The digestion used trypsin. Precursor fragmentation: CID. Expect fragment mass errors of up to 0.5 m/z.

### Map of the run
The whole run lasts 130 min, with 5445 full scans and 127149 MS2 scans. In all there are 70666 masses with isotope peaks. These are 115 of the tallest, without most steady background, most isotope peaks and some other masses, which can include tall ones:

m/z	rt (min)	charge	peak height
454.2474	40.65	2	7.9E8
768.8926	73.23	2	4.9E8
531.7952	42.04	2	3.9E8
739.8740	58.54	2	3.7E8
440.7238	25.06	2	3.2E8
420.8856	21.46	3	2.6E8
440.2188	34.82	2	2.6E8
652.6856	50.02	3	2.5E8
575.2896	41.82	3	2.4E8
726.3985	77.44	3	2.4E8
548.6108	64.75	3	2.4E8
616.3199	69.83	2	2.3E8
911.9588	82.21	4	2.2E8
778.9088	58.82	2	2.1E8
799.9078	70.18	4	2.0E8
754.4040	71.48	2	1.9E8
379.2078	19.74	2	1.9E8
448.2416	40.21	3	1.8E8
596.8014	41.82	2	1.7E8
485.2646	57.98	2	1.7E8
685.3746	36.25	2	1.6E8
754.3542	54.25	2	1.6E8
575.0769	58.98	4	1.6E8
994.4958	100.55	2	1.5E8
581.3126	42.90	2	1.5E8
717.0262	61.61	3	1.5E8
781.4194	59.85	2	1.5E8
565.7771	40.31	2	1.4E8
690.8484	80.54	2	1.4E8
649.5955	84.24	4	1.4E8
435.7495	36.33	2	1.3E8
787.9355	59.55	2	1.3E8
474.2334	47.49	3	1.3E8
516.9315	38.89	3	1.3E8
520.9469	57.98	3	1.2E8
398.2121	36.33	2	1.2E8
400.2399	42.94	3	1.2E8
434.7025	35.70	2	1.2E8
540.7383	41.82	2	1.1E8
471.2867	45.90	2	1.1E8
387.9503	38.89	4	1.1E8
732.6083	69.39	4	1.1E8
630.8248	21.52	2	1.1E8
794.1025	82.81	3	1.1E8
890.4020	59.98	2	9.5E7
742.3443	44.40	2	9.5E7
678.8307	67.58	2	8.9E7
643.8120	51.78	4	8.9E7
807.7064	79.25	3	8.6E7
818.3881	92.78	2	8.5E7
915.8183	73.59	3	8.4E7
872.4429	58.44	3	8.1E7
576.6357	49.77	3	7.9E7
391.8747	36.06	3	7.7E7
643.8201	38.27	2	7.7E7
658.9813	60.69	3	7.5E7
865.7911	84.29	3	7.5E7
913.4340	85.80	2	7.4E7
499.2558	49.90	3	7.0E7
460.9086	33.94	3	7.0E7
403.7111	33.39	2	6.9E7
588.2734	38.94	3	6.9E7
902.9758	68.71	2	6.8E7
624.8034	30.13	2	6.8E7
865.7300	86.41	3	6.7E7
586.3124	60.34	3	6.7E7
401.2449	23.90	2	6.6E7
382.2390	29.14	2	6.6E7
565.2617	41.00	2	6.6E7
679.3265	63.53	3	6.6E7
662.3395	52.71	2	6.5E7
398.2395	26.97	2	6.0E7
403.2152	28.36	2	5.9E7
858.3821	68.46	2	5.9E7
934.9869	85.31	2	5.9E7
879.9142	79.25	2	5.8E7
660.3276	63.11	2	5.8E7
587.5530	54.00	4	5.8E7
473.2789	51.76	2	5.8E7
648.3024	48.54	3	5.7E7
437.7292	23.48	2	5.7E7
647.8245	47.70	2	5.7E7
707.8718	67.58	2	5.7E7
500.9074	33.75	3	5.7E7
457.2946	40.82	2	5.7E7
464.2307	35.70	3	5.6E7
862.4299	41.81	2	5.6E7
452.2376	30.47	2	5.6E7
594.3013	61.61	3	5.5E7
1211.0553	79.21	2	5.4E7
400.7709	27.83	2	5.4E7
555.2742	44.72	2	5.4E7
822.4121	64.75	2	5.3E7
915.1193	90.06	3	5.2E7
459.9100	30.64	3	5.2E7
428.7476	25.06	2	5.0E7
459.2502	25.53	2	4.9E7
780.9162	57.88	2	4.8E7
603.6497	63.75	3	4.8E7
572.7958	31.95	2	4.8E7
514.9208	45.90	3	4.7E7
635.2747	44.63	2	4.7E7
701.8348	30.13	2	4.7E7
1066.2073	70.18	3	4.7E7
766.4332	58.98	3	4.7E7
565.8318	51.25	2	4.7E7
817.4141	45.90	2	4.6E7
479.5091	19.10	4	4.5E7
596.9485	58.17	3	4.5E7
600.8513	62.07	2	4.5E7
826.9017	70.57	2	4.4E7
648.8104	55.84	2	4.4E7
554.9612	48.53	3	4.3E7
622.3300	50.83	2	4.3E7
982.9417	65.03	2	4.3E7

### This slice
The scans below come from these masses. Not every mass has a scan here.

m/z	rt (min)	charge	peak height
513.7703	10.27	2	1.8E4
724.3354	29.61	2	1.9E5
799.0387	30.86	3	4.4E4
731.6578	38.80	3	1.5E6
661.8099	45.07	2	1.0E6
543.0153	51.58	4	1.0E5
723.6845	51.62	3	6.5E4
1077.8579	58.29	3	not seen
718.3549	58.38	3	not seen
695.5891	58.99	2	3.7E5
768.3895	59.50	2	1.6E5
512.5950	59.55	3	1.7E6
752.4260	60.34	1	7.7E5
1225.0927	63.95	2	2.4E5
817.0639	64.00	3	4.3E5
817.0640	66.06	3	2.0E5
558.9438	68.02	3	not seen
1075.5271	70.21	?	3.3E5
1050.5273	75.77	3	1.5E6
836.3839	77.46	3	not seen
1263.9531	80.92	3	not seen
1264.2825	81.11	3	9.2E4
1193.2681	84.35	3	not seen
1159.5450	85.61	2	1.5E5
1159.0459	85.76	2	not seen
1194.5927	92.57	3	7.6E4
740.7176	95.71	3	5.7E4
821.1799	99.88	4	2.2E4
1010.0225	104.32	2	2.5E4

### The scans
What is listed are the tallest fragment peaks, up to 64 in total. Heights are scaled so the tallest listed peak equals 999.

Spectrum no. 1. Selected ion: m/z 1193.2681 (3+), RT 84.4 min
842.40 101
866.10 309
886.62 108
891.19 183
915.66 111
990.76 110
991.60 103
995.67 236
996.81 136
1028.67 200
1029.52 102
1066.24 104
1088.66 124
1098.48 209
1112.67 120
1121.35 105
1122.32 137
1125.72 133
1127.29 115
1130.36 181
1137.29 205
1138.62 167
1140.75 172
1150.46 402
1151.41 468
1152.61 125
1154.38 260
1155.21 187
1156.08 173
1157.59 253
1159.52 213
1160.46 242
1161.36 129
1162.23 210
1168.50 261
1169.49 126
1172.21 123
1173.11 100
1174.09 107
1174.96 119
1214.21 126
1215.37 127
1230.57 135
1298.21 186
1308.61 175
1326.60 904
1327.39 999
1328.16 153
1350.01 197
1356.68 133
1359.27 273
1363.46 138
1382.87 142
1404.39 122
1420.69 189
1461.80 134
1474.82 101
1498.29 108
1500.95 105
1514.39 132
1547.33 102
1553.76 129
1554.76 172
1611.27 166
Fragment assignments: -
Suggested sequence: not identified

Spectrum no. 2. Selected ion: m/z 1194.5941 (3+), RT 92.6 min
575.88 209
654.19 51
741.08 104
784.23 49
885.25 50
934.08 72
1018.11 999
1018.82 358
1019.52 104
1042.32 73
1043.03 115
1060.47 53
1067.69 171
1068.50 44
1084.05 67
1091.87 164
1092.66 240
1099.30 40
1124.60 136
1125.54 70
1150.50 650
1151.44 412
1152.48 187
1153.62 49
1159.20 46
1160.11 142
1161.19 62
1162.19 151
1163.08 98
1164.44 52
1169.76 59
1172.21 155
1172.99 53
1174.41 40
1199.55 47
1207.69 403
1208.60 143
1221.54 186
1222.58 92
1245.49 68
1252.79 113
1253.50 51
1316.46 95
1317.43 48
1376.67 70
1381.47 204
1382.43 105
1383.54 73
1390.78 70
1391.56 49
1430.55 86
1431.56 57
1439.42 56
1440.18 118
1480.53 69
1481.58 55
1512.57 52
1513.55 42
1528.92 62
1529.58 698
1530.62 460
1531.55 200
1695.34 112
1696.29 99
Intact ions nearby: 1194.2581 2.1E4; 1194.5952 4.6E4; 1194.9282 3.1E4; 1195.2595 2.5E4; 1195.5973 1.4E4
Fragment assignments:
y11: 1207.69
y20-H2O^2: 1084.05
b28-H2O^2: 1529.58
a11: 1124.60
y11 13C: 1208.60
Suggested sequence: VLDGMTVVHSIELQATDGHDRPLTDC(+57.02)TIVNSGK with an M+3 precursor
P(correct): 35%

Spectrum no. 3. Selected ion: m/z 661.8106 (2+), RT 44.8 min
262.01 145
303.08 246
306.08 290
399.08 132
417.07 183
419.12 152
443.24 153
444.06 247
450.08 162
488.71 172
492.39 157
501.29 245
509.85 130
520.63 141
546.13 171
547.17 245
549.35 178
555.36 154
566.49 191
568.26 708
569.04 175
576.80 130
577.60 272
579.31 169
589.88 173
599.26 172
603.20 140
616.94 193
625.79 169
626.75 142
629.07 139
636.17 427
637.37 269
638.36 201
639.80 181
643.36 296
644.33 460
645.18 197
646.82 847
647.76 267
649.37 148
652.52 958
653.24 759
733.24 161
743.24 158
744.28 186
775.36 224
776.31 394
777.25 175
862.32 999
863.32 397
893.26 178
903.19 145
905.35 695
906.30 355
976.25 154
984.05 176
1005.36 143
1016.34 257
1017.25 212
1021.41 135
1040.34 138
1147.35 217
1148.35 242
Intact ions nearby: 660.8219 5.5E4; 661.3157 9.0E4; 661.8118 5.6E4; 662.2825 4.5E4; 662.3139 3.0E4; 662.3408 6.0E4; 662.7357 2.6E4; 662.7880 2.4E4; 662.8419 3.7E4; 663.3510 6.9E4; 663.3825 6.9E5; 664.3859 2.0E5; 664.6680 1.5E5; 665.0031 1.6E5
Fragment assignments:
y2 +MR: 306.08
y3 +L: 419.12
y4 +Q: 547.17
y6 +TQ: 776.31
y7 +E: 905.35
y9^2 +MV: 568.26
y10^2 +D: 625.79
b4: 417.07
b5 +E: 546.13
b7 +TQ: 775.36
b9 +QL: 1016.34
b10 +M: 1147.35
b4-H2O: 399.08
b6-H2O: 629.07
precursor-H2O^2: 652.52
precursor-NH3^2: 653.24
y6 13C: 777.25
y7 13C: 906.30
b9 13C: 1017.25
Suggested sequence: ADMVETQQLMR with an M+1 precursor
P(correct): 85%

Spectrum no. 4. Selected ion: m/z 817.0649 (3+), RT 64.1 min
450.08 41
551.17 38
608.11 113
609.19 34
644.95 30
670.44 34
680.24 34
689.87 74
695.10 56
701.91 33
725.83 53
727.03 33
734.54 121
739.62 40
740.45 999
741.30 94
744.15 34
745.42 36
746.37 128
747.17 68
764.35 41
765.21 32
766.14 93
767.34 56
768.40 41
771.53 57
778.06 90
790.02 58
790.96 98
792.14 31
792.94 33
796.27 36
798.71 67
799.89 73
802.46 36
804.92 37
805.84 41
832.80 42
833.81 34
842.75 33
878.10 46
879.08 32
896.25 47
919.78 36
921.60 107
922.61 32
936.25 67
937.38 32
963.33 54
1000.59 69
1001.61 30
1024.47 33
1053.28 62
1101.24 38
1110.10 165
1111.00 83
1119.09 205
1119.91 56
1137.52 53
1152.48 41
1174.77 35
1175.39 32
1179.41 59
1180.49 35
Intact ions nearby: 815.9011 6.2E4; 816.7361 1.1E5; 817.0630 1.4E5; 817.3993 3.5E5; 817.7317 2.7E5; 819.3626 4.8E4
Fragment assignments:
y4: 450.08
y5 +T: 551.17
y6 +G: 608.11
y7 +S: 695.10
y8 +A: 766.14
y11 +GTE: 1053.28
y23^2: 1119.09
y24^2 +I: 1175.39
b7: 680.24
b9 +SE: 896.25
b10 +Q: 1024.47
b11 +I: 1137.52
b16^2: 778.06
b19^2 +EAS: 921.60
y23-H2O^2: 1110.10
y6 13C: 609.19
Suggested sequence: VIPAADLSEQISTAGTEASGTGN(+0.98)MK
P(correct): 90%

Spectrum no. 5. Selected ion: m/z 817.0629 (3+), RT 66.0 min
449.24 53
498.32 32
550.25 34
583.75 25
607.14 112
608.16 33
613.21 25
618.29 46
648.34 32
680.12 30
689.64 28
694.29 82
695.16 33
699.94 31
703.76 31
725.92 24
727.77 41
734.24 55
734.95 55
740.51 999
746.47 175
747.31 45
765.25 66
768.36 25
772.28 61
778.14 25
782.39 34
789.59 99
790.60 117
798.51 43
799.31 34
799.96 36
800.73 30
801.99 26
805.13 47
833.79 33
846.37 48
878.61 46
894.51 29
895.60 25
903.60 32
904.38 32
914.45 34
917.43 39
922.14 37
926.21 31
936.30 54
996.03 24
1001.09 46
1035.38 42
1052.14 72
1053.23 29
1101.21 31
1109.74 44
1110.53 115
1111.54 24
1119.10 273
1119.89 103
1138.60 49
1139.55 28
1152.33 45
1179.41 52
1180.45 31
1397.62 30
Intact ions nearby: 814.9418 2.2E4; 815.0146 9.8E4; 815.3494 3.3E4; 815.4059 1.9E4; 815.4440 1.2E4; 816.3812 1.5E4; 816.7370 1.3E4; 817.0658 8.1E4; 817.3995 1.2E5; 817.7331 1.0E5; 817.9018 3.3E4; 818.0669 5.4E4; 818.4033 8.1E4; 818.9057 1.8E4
Fragment assignments:
y4: 449.24
y5 +T: 550.25
y6 +G: 607.14
y7 +S: 694.29
y8 +A: 765.25
y23^2: 1119.10
b11: 1138.60
b14 +STA: 1397.62
y6 13C: 608.16
y7 13C: 695.16
b11 13C: 1139.55
Suggested sequence: VIPAADLSEQ(+0.98)ISTAGTEASGTGNMK
P(correct): 80%

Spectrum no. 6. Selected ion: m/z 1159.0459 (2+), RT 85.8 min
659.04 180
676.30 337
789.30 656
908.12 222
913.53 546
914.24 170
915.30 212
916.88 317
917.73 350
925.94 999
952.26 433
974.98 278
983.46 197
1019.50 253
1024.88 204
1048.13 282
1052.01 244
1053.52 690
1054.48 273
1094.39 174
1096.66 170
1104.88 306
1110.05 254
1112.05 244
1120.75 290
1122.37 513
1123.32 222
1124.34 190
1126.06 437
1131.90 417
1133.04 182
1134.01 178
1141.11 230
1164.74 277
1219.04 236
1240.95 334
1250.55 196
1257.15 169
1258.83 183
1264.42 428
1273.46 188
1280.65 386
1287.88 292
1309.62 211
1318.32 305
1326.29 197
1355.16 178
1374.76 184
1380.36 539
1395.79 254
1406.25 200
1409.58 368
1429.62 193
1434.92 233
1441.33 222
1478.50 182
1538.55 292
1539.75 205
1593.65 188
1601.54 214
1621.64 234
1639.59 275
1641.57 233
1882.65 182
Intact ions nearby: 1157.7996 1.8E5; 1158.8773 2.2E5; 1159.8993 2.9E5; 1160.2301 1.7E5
Fragment assignments:
y5: 676.30
y6 +L: 789.30
y7 +Y: 952.26
y8 +T: 1053.52
y10 +NL: 1280.65
y11 +E: 1409.58
y12 +E: 1538.55
y13 +T: 1639.59
y15^2 +PN: 925.94
y16^2 +D: 983.46
b8: 908.12
b11 +ENL: 1264.42
b14 +TYL: 1641.57
b16 +QL: 1882.65
y13-H2O: 1621.64
y8 13C: 1054.48
y12 13C: 1539.75
Suggested sequence: GFFDPNTEENLTYLQLMER
P(correct): 99%

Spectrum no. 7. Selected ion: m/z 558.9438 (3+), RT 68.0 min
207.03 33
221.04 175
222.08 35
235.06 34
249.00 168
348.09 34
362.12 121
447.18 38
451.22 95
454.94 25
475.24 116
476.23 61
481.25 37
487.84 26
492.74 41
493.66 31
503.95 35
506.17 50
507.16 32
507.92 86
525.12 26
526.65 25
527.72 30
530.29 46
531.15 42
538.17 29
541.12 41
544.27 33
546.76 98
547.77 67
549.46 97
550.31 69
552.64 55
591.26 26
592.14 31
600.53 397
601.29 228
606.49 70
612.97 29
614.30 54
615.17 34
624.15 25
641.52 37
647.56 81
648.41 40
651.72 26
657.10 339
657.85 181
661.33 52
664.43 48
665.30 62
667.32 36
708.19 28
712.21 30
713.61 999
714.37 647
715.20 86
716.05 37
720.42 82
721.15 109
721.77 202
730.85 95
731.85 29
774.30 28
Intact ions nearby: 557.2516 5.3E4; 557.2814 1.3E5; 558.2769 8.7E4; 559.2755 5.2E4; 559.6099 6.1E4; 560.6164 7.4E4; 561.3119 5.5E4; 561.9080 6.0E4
Fragment assignments:
y7^2: 451.22
y8^2 +I: 507.92
y9^2 +W: 600.53
y11^2 +LI: 713.61
b2 +TF: 249.00
b3 +L: 362.12
b4 +I: 475.24
b5 +W: 661.33
b6 +I: 774.30
a2: 221.04
y5 or y10^2: 657.10
Suggested sequence: TFLIWIN(+0.98)EEDHTR
P(correct): 55%

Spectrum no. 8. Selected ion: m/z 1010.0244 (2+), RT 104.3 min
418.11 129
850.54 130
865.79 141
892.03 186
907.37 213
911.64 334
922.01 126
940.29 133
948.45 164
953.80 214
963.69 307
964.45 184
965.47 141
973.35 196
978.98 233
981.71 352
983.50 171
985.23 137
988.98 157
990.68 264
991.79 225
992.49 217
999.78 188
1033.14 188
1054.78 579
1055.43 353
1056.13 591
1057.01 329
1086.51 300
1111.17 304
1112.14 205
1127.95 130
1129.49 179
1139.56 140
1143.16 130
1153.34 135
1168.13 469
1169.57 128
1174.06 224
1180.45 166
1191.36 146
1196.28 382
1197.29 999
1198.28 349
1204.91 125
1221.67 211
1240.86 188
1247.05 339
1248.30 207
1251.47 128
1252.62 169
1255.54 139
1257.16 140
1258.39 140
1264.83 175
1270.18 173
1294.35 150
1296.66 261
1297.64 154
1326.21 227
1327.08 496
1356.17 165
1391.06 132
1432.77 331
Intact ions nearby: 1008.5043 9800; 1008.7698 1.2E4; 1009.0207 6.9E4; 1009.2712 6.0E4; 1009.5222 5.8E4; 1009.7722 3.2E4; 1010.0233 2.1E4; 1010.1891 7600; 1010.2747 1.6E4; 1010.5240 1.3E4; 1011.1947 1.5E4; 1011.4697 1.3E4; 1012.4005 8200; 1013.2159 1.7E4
Fragment assignments: -
Suggested sequence: no reliable match

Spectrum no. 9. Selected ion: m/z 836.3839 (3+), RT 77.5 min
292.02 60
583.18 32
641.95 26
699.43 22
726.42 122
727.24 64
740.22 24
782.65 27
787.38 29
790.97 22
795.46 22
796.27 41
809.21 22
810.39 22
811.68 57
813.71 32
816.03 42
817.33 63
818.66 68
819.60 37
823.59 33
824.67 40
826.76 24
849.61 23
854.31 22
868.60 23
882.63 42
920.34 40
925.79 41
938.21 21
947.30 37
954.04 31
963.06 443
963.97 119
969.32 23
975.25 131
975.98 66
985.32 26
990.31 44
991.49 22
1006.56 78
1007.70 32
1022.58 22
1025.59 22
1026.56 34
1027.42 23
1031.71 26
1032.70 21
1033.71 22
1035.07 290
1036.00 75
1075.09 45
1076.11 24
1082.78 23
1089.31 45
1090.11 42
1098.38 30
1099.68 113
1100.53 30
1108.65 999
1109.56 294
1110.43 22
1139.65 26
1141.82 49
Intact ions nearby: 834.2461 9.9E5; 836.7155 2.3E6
Fragment assignments:
y11^2: 641.95
y16^2: 963.06
y17^2 +S: 1006.56
y18^2 +G: 1035.07
y19^2 +F: 1108.65
b5: 583.18
b7 +PE: 809.21
y19-H2O^2: 1099.68
Suggested sequence: YQFGSPEWDDYSDTVKDLVSR
P(correct): 90%

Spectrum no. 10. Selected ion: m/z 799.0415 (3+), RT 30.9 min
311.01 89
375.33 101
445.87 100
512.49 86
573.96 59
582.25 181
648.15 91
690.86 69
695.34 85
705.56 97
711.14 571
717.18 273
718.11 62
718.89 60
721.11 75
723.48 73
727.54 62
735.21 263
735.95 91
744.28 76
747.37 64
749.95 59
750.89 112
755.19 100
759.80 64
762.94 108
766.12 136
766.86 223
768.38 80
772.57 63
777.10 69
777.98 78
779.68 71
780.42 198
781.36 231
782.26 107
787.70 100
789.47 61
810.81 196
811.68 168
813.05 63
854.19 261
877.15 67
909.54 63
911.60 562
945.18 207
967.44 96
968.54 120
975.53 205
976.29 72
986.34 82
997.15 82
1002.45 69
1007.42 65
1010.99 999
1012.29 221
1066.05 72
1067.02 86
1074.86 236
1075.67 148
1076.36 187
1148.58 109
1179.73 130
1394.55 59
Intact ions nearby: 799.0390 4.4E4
Fragment assignments:
y9: 1076.36
y14^2: 810.81
y16^2 +NS: 911.60
y17^2 +Q: 975.53
y18^2 +A: 1010.99
y19^2 +Q: 1074.86
y19^3: 717.18
y20^2 +F: 1148.58
y20^3: 766.12
b3 +VFQ: 375.33
y19-H2O^2: 1066.05
y19-H2O^3: 711.14
a7: 747.37
y10^2 or y5-H2O: 582.25
Suggested sequence: VFQAQNSDVQDSPQHNPEQAR
P(correct): 99%

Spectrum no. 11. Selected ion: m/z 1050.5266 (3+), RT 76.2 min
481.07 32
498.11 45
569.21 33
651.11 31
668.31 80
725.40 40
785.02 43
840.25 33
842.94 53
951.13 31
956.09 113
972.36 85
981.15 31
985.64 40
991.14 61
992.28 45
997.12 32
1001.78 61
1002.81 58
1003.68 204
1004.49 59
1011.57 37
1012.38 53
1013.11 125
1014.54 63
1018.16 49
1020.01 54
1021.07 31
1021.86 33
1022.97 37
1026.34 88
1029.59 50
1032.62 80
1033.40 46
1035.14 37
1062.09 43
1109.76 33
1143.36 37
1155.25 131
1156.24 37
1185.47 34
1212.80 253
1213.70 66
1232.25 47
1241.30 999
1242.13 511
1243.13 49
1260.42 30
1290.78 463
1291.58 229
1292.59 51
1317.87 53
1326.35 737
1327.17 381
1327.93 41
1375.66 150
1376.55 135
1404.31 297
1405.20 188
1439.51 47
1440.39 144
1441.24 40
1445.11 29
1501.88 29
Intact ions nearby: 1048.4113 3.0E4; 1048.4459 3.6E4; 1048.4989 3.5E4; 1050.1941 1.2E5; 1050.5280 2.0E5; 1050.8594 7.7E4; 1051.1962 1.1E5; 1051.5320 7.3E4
Fragment assignments:
y15^2: 785.02
y18^2 +NID: 956.09
y20^2 +VL: 1062.09
y21^2 +W: 1155.25
y22^2 +D: 1212.80
y23^2 +G: 1241.30
y24^2 +V: 1290.78
y25^2 +A: 1326.35
y26^2 +V: 1375.66
y27^2 +G: 1404.31
b7: 569.21
b8 +V: 668.31
b9 +G: 725.40
b11 +DW: 1026.34
b30^2: 1501.88
y19-H2O^2: 1003.68
Suggested sequence: AAQAGVAVGDWVLNIDGENAGSLTHIEAQNK with an M+1 precursor
P(correct): 90%

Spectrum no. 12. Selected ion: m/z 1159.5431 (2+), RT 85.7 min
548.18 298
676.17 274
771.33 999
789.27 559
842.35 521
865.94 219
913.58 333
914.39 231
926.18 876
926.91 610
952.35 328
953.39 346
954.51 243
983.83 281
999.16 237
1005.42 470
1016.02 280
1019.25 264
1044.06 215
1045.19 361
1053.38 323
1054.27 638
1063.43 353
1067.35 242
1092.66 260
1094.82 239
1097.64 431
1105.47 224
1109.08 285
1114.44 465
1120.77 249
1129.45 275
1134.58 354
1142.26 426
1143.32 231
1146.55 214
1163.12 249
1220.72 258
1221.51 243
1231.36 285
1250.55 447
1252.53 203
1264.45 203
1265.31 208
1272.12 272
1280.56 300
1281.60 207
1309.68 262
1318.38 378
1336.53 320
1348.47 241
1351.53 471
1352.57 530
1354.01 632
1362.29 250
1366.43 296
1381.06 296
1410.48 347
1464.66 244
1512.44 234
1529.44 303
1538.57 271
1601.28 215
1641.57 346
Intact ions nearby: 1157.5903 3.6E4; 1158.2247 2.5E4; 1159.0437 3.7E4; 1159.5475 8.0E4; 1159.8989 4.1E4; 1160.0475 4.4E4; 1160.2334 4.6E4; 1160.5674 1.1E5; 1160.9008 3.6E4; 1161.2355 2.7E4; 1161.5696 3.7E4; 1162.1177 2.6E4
Fragment assignments:
y4: 548.18
y5 +Q: 676.17
y6 +L: 789.27
y7 +Y: 952.35
y8 +T: 1053.38
y10 +NL: 1280.56
y12 +EE: 1538.57
y15^2 +PNT: 926.18
b11: 1264.45
b14 +TYL: 1641.57
b9-H2O: 1019.25
b12-NH3: 1348.47
y10 13C: 1281.60
Suggested sequence: GFFDPNTEENLTYLQLMER with an M+1 precursor
P(correct): 40%
Not ruled out: GFFDPNTEEN(+0.98)LTYLQLMER [35%]; GFFDPN(+0.98)TEENLTYLQLMER [5%]

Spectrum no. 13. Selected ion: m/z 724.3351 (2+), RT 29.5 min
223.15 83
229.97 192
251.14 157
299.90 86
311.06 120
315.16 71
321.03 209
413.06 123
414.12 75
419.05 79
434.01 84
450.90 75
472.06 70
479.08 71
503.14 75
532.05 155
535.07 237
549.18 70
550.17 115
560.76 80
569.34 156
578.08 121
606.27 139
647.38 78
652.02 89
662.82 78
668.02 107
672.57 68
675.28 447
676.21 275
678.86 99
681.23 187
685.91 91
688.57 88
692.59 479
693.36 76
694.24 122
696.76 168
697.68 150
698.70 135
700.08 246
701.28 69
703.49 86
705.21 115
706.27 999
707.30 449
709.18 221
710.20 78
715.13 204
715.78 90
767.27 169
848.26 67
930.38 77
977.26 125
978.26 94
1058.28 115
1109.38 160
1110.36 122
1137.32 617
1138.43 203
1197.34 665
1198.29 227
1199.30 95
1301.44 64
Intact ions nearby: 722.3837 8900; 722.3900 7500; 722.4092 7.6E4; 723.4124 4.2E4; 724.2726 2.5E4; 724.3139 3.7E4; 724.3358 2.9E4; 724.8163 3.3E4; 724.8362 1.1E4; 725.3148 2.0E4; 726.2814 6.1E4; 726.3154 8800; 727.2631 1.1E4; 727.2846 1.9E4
Fragment assignments:
y5: 681.23
y10: 1197.34
b2 +HI: 251.14
b6: 668.02
b7 +V: 767.27
b8 +Y: 930.38
b9 +Q: 1058.28
b11 +NE: 1301.44
a2: 223.15
precursor-H2O^2: 715.13
y10 13C: 1198.29
Suggested sequence: HIDC(+57.02)AAVYQNEK
P(correct): 60%

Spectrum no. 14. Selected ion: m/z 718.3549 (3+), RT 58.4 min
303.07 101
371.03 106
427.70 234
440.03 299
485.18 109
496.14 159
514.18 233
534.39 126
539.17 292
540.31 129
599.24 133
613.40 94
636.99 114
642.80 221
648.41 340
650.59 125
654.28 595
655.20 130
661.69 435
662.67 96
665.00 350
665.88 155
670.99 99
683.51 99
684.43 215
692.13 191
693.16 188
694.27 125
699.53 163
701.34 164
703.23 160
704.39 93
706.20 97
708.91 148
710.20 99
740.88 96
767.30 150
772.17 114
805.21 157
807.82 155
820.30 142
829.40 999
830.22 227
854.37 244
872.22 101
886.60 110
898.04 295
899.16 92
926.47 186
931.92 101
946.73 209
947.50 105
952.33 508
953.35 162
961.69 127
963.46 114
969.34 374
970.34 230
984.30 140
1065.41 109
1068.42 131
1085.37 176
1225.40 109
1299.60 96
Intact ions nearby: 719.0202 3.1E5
Fragment assignments:
y3 +AGR: 303.07
y4 +H: 440.03
y5 +V: 539.17
y6 +D: 654.28
y7 +L: 767.30
y8 +S: 854.37
y9 +D: 969.34
y9^2: 485.18
y10 +V: 1068.42
y13^2 +DLT: 699.53
y15^2 +PY: 829.40
y16^2 +H: 898.04
y17^2 +M: 963.46
b4: 496.14
b8: 984.30
b9 +T: 1085.37
b11 +VD: 1299.60
b14^2 +SLD: 807.82
b17^2 +VHA: 961.69
b17-H2O^2 or y9-NH3: 952.33
y5 13C: 540.31
y6 13C: 655.20
y9 13C: 970.34
Suggested sequence: LNMHPYDLTVDSLDVHAGR
P(correct): 99%

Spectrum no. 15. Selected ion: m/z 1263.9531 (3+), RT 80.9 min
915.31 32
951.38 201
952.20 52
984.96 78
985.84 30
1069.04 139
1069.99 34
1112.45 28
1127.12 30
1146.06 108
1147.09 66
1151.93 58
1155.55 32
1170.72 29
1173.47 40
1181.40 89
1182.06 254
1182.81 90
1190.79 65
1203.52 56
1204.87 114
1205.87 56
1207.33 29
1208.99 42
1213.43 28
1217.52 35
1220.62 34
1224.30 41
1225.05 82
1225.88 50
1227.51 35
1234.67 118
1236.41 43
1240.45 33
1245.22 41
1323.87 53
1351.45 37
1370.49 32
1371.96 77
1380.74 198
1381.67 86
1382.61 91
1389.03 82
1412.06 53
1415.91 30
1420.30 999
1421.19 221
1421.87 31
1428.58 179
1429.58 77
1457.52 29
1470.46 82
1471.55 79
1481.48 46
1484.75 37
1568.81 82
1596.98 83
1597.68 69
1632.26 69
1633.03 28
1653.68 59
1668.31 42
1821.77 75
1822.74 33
Fragment assignments:
y13: 1470.46
y19^2: 1069.04
y21^2 +PQ: 1181.40
y25^2: 1420.30
y29^2: 1596.98
y30^2 +A: 1632.26
b11: 951.38
b15: 1428.58
b17 +PQ: 1653.68
b19 +PA: 1821.77
b24^2: 1208.99
b11 13C: 952.20
b15 13C: 1429.58
y13 13C: 1471.55
b19 13C: 1822.74
Suggested sequence: GVSSPVAGPAQPPPWPQPAPWSQPAFYDSSEQIASR
P(correct): 90%

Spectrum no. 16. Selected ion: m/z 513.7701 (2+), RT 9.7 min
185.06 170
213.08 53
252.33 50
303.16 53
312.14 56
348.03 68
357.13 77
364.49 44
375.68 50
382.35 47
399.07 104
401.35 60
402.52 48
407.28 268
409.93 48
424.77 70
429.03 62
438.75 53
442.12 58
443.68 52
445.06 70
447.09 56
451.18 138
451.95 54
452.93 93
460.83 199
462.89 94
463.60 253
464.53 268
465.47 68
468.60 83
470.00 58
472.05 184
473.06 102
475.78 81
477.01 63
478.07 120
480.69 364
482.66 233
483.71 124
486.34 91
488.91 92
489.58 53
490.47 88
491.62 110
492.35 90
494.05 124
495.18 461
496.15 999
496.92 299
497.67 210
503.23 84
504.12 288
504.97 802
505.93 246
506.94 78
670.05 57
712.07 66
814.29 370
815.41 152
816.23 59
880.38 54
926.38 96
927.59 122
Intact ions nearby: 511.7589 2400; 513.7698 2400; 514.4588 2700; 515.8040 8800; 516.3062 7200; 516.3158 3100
Fragment assignments:
y3 +SNK: 348.03
y9: 814.29
y10 +L: 927.59
y10^2: 464.53
b2 +VL: 213.08
b4 +GS: 357.13
b10: 880.38
y4-H2O: 401.35
b3-H2O: 252.33
a2: 185.06
precursor-H2O^2: 504.97
y9 13C: 815.41
Suggested sequence: VLGSGGHASNK
P(correct): 95%

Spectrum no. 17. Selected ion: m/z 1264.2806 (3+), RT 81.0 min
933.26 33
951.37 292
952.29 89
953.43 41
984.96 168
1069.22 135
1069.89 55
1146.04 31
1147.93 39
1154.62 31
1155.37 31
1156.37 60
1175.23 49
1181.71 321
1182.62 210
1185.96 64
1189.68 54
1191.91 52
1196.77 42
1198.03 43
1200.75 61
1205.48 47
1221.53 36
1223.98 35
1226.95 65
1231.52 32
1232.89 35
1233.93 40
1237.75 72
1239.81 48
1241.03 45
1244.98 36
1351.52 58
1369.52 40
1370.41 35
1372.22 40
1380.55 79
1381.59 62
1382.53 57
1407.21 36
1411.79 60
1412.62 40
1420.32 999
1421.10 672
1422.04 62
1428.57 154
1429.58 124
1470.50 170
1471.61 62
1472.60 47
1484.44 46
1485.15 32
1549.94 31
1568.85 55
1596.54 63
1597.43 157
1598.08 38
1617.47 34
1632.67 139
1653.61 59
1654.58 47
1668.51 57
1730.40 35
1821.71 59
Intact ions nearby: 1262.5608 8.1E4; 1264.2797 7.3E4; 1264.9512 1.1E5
Fragment assignments:
y10: 1155.37
y13 +PAF: 1470.50
y17^2: 984.96
y19^2 +PA: 1069.22
y21^2 +PQ: 1181.71
y25^2: 1420.32
y30^2: 1632.67
y32^2 +PV: 1730.40
b11: 951.37
b15: 1428.57
b17 +PQ: 1653.61
b19 +PA: 1821.71
b11 13C: 952.29
b15 13C: 1429.58
y13 13C: 1471.61
b17 13C: 1654.58
Suggested sequence: GVSSPVAGPAQPPPWPQPAPWSQPAFYDSSEQIASR with an M+1 precursor
P(correct): 80%

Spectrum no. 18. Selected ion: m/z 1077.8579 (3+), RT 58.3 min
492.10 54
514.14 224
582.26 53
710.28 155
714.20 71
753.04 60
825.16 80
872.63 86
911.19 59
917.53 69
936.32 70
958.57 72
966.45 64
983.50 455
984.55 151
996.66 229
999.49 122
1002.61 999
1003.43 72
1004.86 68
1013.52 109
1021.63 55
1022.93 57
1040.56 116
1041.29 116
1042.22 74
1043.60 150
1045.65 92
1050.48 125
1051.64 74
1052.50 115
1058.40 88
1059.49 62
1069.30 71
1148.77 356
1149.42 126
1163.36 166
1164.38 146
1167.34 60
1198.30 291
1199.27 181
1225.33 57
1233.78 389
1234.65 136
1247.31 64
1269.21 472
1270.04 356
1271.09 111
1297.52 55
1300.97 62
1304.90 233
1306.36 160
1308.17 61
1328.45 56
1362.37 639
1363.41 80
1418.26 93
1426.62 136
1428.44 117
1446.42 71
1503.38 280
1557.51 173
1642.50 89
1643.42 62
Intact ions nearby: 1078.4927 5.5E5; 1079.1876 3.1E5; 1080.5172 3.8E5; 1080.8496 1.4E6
Fragment assignments:
y6: 714.20
y10: 1163.36
y20^2: 1148.77
y21^2 +V: 1198.30
y22^2 +A: 1233.78
y23^2 +A: 1269.21
y24^2 +A: 1304.90
y27^3 +PQN: 983.50
y9-H2O: 1058.40
y17-H2O^2: 966.45
b10-H2O: 917.53
y10 13C: 1164.38
Suggested sequence: LLGPQNAAAVFQAQNSDVQDSPQHNPEQAR with an M+1 precursor
P(correct): 70%
Not ruled out: LLGPQN(+0.98)AAAVFQAQNSDVQDSPQHNPEQAR [5%]
Either deamidation, or the instrument picked a heavier isotope.

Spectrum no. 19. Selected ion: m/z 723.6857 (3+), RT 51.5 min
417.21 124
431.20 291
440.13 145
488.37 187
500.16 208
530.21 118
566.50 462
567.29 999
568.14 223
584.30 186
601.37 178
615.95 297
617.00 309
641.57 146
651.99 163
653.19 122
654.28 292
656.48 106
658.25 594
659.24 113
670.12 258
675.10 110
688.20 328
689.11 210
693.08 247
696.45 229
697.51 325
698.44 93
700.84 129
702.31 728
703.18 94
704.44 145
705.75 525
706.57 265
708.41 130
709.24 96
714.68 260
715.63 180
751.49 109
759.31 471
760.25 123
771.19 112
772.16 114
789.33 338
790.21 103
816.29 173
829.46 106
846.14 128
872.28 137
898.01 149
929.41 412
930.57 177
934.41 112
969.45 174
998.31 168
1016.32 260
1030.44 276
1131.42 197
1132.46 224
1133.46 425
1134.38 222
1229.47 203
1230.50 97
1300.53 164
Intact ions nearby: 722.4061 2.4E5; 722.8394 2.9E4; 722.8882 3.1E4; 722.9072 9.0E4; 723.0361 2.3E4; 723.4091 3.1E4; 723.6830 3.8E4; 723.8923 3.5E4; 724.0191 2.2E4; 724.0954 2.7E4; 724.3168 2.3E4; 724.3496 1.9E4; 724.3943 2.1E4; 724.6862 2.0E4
Against scan 14, this peptide measures about 15.99 Da heavier. Recurring here: that scan's y4, y6, y15^2 and y16^2.
Fragment assignments:
y4: 440.13
y6 +DV: 654.28
y15^2: 829.46
y16^2 +H: 898.01
b11^2: 658.25
b12^2 +S: 702.31
b16^2: 934.41
b18^2 +AG: 998.31
b6 or y14-H2O^2: 772.16
y9 or b17^2: 969.45
Suggested sequence: LNM(+15.99)HPYDLTVDSLDVHAGR
P(correct): 99%

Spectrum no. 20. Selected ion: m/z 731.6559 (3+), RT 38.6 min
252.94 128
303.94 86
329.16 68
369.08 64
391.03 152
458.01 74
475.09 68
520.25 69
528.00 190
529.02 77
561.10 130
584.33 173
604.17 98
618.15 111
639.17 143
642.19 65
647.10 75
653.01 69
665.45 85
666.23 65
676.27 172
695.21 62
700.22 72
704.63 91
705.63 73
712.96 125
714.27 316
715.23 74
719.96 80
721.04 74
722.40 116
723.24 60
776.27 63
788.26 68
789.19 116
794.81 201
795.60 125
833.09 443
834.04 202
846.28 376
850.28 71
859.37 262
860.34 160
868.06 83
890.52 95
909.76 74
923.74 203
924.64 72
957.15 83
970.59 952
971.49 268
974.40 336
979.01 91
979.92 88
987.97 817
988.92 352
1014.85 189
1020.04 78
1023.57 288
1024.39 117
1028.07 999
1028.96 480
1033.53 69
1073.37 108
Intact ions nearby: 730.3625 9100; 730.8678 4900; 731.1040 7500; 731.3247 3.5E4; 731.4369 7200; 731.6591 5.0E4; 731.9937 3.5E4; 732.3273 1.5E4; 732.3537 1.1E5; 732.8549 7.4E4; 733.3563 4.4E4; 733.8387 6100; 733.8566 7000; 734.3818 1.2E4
Fragment assignments:
y4: 475.09
y5 +E: 604.17
y11^2: 719.96
y12^2 +L: 776.27
y13^2 +L: 833.09
y14^2 +D: 890.52
y15^2 +C(+57.02): 970.59
y16^2 +D: 1028.07
b2 +HD: 252.94
b4 +C(+57.02)D: 528.00
b8^2: 520.25
b9^2 +Q: 584.33
b12^2 +YEE: 794.81
b13^2 +E: 859.37
b14^2 +Q: 923.74
b15^2 +E: 987.97
b16^2 +A: 1023.57
y3-H2O: 329.16
b15-H2O^2: 979.01
b4 13C: 529.02
Suggested sequence: HDC(+57.02)DLLREQYEEEQEAK with an M+1 precursor
P(correct): 90%

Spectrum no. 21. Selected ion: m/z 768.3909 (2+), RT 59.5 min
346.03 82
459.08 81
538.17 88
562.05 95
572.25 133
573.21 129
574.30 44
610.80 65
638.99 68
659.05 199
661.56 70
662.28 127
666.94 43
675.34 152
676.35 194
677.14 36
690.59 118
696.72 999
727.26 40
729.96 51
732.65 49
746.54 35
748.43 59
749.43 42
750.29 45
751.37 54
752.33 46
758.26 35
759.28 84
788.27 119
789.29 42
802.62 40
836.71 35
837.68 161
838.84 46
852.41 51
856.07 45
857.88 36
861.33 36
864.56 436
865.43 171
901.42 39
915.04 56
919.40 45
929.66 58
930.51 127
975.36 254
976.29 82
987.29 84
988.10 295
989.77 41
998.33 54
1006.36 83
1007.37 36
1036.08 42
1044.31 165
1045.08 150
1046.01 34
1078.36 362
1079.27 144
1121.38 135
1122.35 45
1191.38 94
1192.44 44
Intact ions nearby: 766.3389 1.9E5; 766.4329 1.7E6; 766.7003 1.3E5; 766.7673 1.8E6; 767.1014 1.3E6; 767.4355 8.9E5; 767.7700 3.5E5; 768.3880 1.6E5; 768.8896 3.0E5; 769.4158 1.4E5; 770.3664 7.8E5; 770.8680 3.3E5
Fragment assignments:
y4: 538.17
y5 +H: 675.34
y6 +L: 788.27
y7 +M: 919.40
y8 +S: 1006.36
y9 +D: 1121.38
y10^2 +V: 610.80
y11^2 +M: 676.35
b8: 861.33
b9 +H: 998.33
y7-H2O: 901.42
precursor-H2O^2: 759.28
y6 13C: 789.29
y8 13C: 1007.37
y9 13C: 1122.35
Suggested sequence: AIMVDSMLHTVYR
P(correct): 99%

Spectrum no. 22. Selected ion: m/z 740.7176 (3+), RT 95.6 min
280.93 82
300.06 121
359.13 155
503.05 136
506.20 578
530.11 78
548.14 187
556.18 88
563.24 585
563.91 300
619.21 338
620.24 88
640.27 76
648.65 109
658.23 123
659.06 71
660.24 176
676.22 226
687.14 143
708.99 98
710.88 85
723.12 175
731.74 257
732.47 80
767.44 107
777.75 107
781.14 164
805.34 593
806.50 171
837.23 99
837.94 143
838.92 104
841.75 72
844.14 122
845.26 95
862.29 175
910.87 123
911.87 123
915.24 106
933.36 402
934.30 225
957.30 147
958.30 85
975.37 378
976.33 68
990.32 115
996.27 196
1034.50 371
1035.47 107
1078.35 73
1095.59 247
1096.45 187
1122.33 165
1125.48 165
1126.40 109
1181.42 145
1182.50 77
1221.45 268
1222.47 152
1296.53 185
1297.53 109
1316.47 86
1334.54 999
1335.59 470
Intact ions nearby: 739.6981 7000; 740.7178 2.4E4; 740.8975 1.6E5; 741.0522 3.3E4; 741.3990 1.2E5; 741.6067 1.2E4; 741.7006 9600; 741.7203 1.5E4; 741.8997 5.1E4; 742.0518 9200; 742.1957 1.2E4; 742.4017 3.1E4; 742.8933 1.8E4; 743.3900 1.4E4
Fragment assignments:
y4: 556.18
y5 +M: 687.14
y7 +DL: 915.24
y9 +PL: 1125.48
y9^2: 563.24
y13^2: 781.14
y14^2 +L: 837.94
y15^2 +F: 910.87
b6: 660.24
b10: 1095.59
b10^2: 548.14
b13^2 +PLD: 710.88
b14^2 +L: 767.44
b5-NH3: 530.11
b10 13C: 1096.45
y9 13C: 1126.40
Suggested sequence: LDGNFLKPPIPLDLMMCFR
P(correct): 99%

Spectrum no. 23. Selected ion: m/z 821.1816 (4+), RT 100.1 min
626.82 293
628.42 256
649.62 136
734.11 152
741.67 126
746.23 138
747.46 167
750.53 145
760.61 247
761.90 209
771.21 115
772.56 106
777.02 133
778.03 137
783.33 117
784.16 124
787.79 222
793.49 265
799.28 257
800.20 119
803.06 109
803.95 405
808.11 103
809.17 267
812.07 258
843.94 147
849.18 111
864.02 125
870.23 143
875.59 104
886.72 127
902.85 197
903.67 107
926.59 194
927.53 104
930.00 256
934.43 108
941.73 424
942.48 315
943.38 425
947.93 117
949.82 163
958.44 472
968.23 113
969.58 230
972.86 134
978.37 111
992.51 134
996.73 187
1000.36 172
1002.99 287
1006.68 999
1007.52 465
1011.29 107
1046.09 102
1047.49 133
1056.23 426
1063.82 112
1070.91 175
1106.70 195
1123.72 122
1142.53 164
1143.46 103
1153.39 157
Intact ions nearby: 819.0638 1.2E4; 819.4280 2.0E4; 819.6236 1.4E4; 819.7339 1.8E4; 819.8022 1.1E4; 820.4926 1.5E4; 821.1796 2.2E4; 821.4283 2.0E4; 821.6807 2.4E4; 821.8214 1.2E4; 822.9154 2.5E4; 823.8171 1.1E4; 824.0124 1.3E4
Fragment assignments:
y7: 747.46
y16^2: 843.94
y18^2 +PV: 941.73
y19^2 +E: 1006.68
y20^2 +V: 1056.23
y21^2 +T: 1106.70
Suggested sequence: SAVTQAADAALATVEPVAQAAEELRAETAALSR
P(correct): 90%

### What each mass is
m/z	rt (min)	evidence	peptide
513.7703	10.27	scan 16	VLGSGGHASNK
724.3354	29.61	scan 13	HIDC(+57.02)AAVYQNEK (uncertain)
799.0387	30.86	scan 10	VFQAQNSDVQDSPQHNPEQAR
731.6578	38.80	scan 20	HDC(+57.02)DLLREQYEEEQEAK with an M+1 precursor
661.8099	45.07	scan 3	ADMVETQQLMR with an M+1 precursor
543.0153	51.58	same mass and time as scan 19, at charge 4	LNM(+15.99)HPYDLTVDSLDVHAGR
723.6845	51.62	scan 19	LNM(+15.99)HPYDLTVDSLDVHAGR
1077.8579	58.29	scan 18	LLGPQNAAAVFQAQNSDVQDSPQHNPEQAR with an M+1 precursor (uncertain)
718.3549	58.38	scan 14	LNMHPYDLTVDSLDVHAGR
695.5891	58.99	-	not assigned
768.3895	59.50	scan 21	AIMVDSMLHTVYR
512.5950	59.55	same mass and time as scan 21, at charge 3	AIMVDSMLHTVYR
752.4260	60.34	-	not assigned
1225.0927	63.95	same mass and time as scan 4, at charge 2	VIPAADLSEQISTAGTEASGTGN(+0.98)MK
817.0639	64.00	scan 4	VIPAADLSEQISTAGTEASGTGN(+0.98)MK
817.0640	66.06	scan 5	VIPAADLSEQ(+0.98)ISTAGTEASGTGNMK (uncertain)
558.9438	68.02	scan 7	TFLIWIN(+0.98)EEDHTR (uncertain)
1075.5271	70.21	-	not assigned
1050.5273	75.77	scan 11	AAQAGVAVGDWVLNIDGENAGSLTHIEAQNK with an M+1 precursor
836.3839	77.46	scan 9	YQFGSPEWDDYSDTVKDLVSR
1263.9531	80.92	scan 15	GVSSPVAGPAQPPPWPQPAPWSQPAFYDSSEQIASR
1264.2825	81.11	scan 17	GVSSPVAGPAQPPPWPQPAPWSQPAFYDSSEQIASR with an M+1 precursor (uncertain)
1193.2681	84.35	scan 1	not assigned
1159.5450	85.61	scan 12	GFFDPNTEENLTYLQLMER with an M+1 precursor (modification uncertain)
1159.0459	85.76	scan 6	GFFDPNTEENLTYLQLMER
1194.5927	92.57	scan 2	VLDGMTVVHSIELQATDGHDRPLTDC(+57.02)TIVNSGK with an M+3 precursor (only a guess)
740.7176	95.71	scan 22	LDGNFLKPPIPLDLMMCFR
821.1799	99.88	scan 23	SAVTQAADAALATVEPVAQAAEELRAETAALSR
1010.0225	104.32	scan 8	not assigned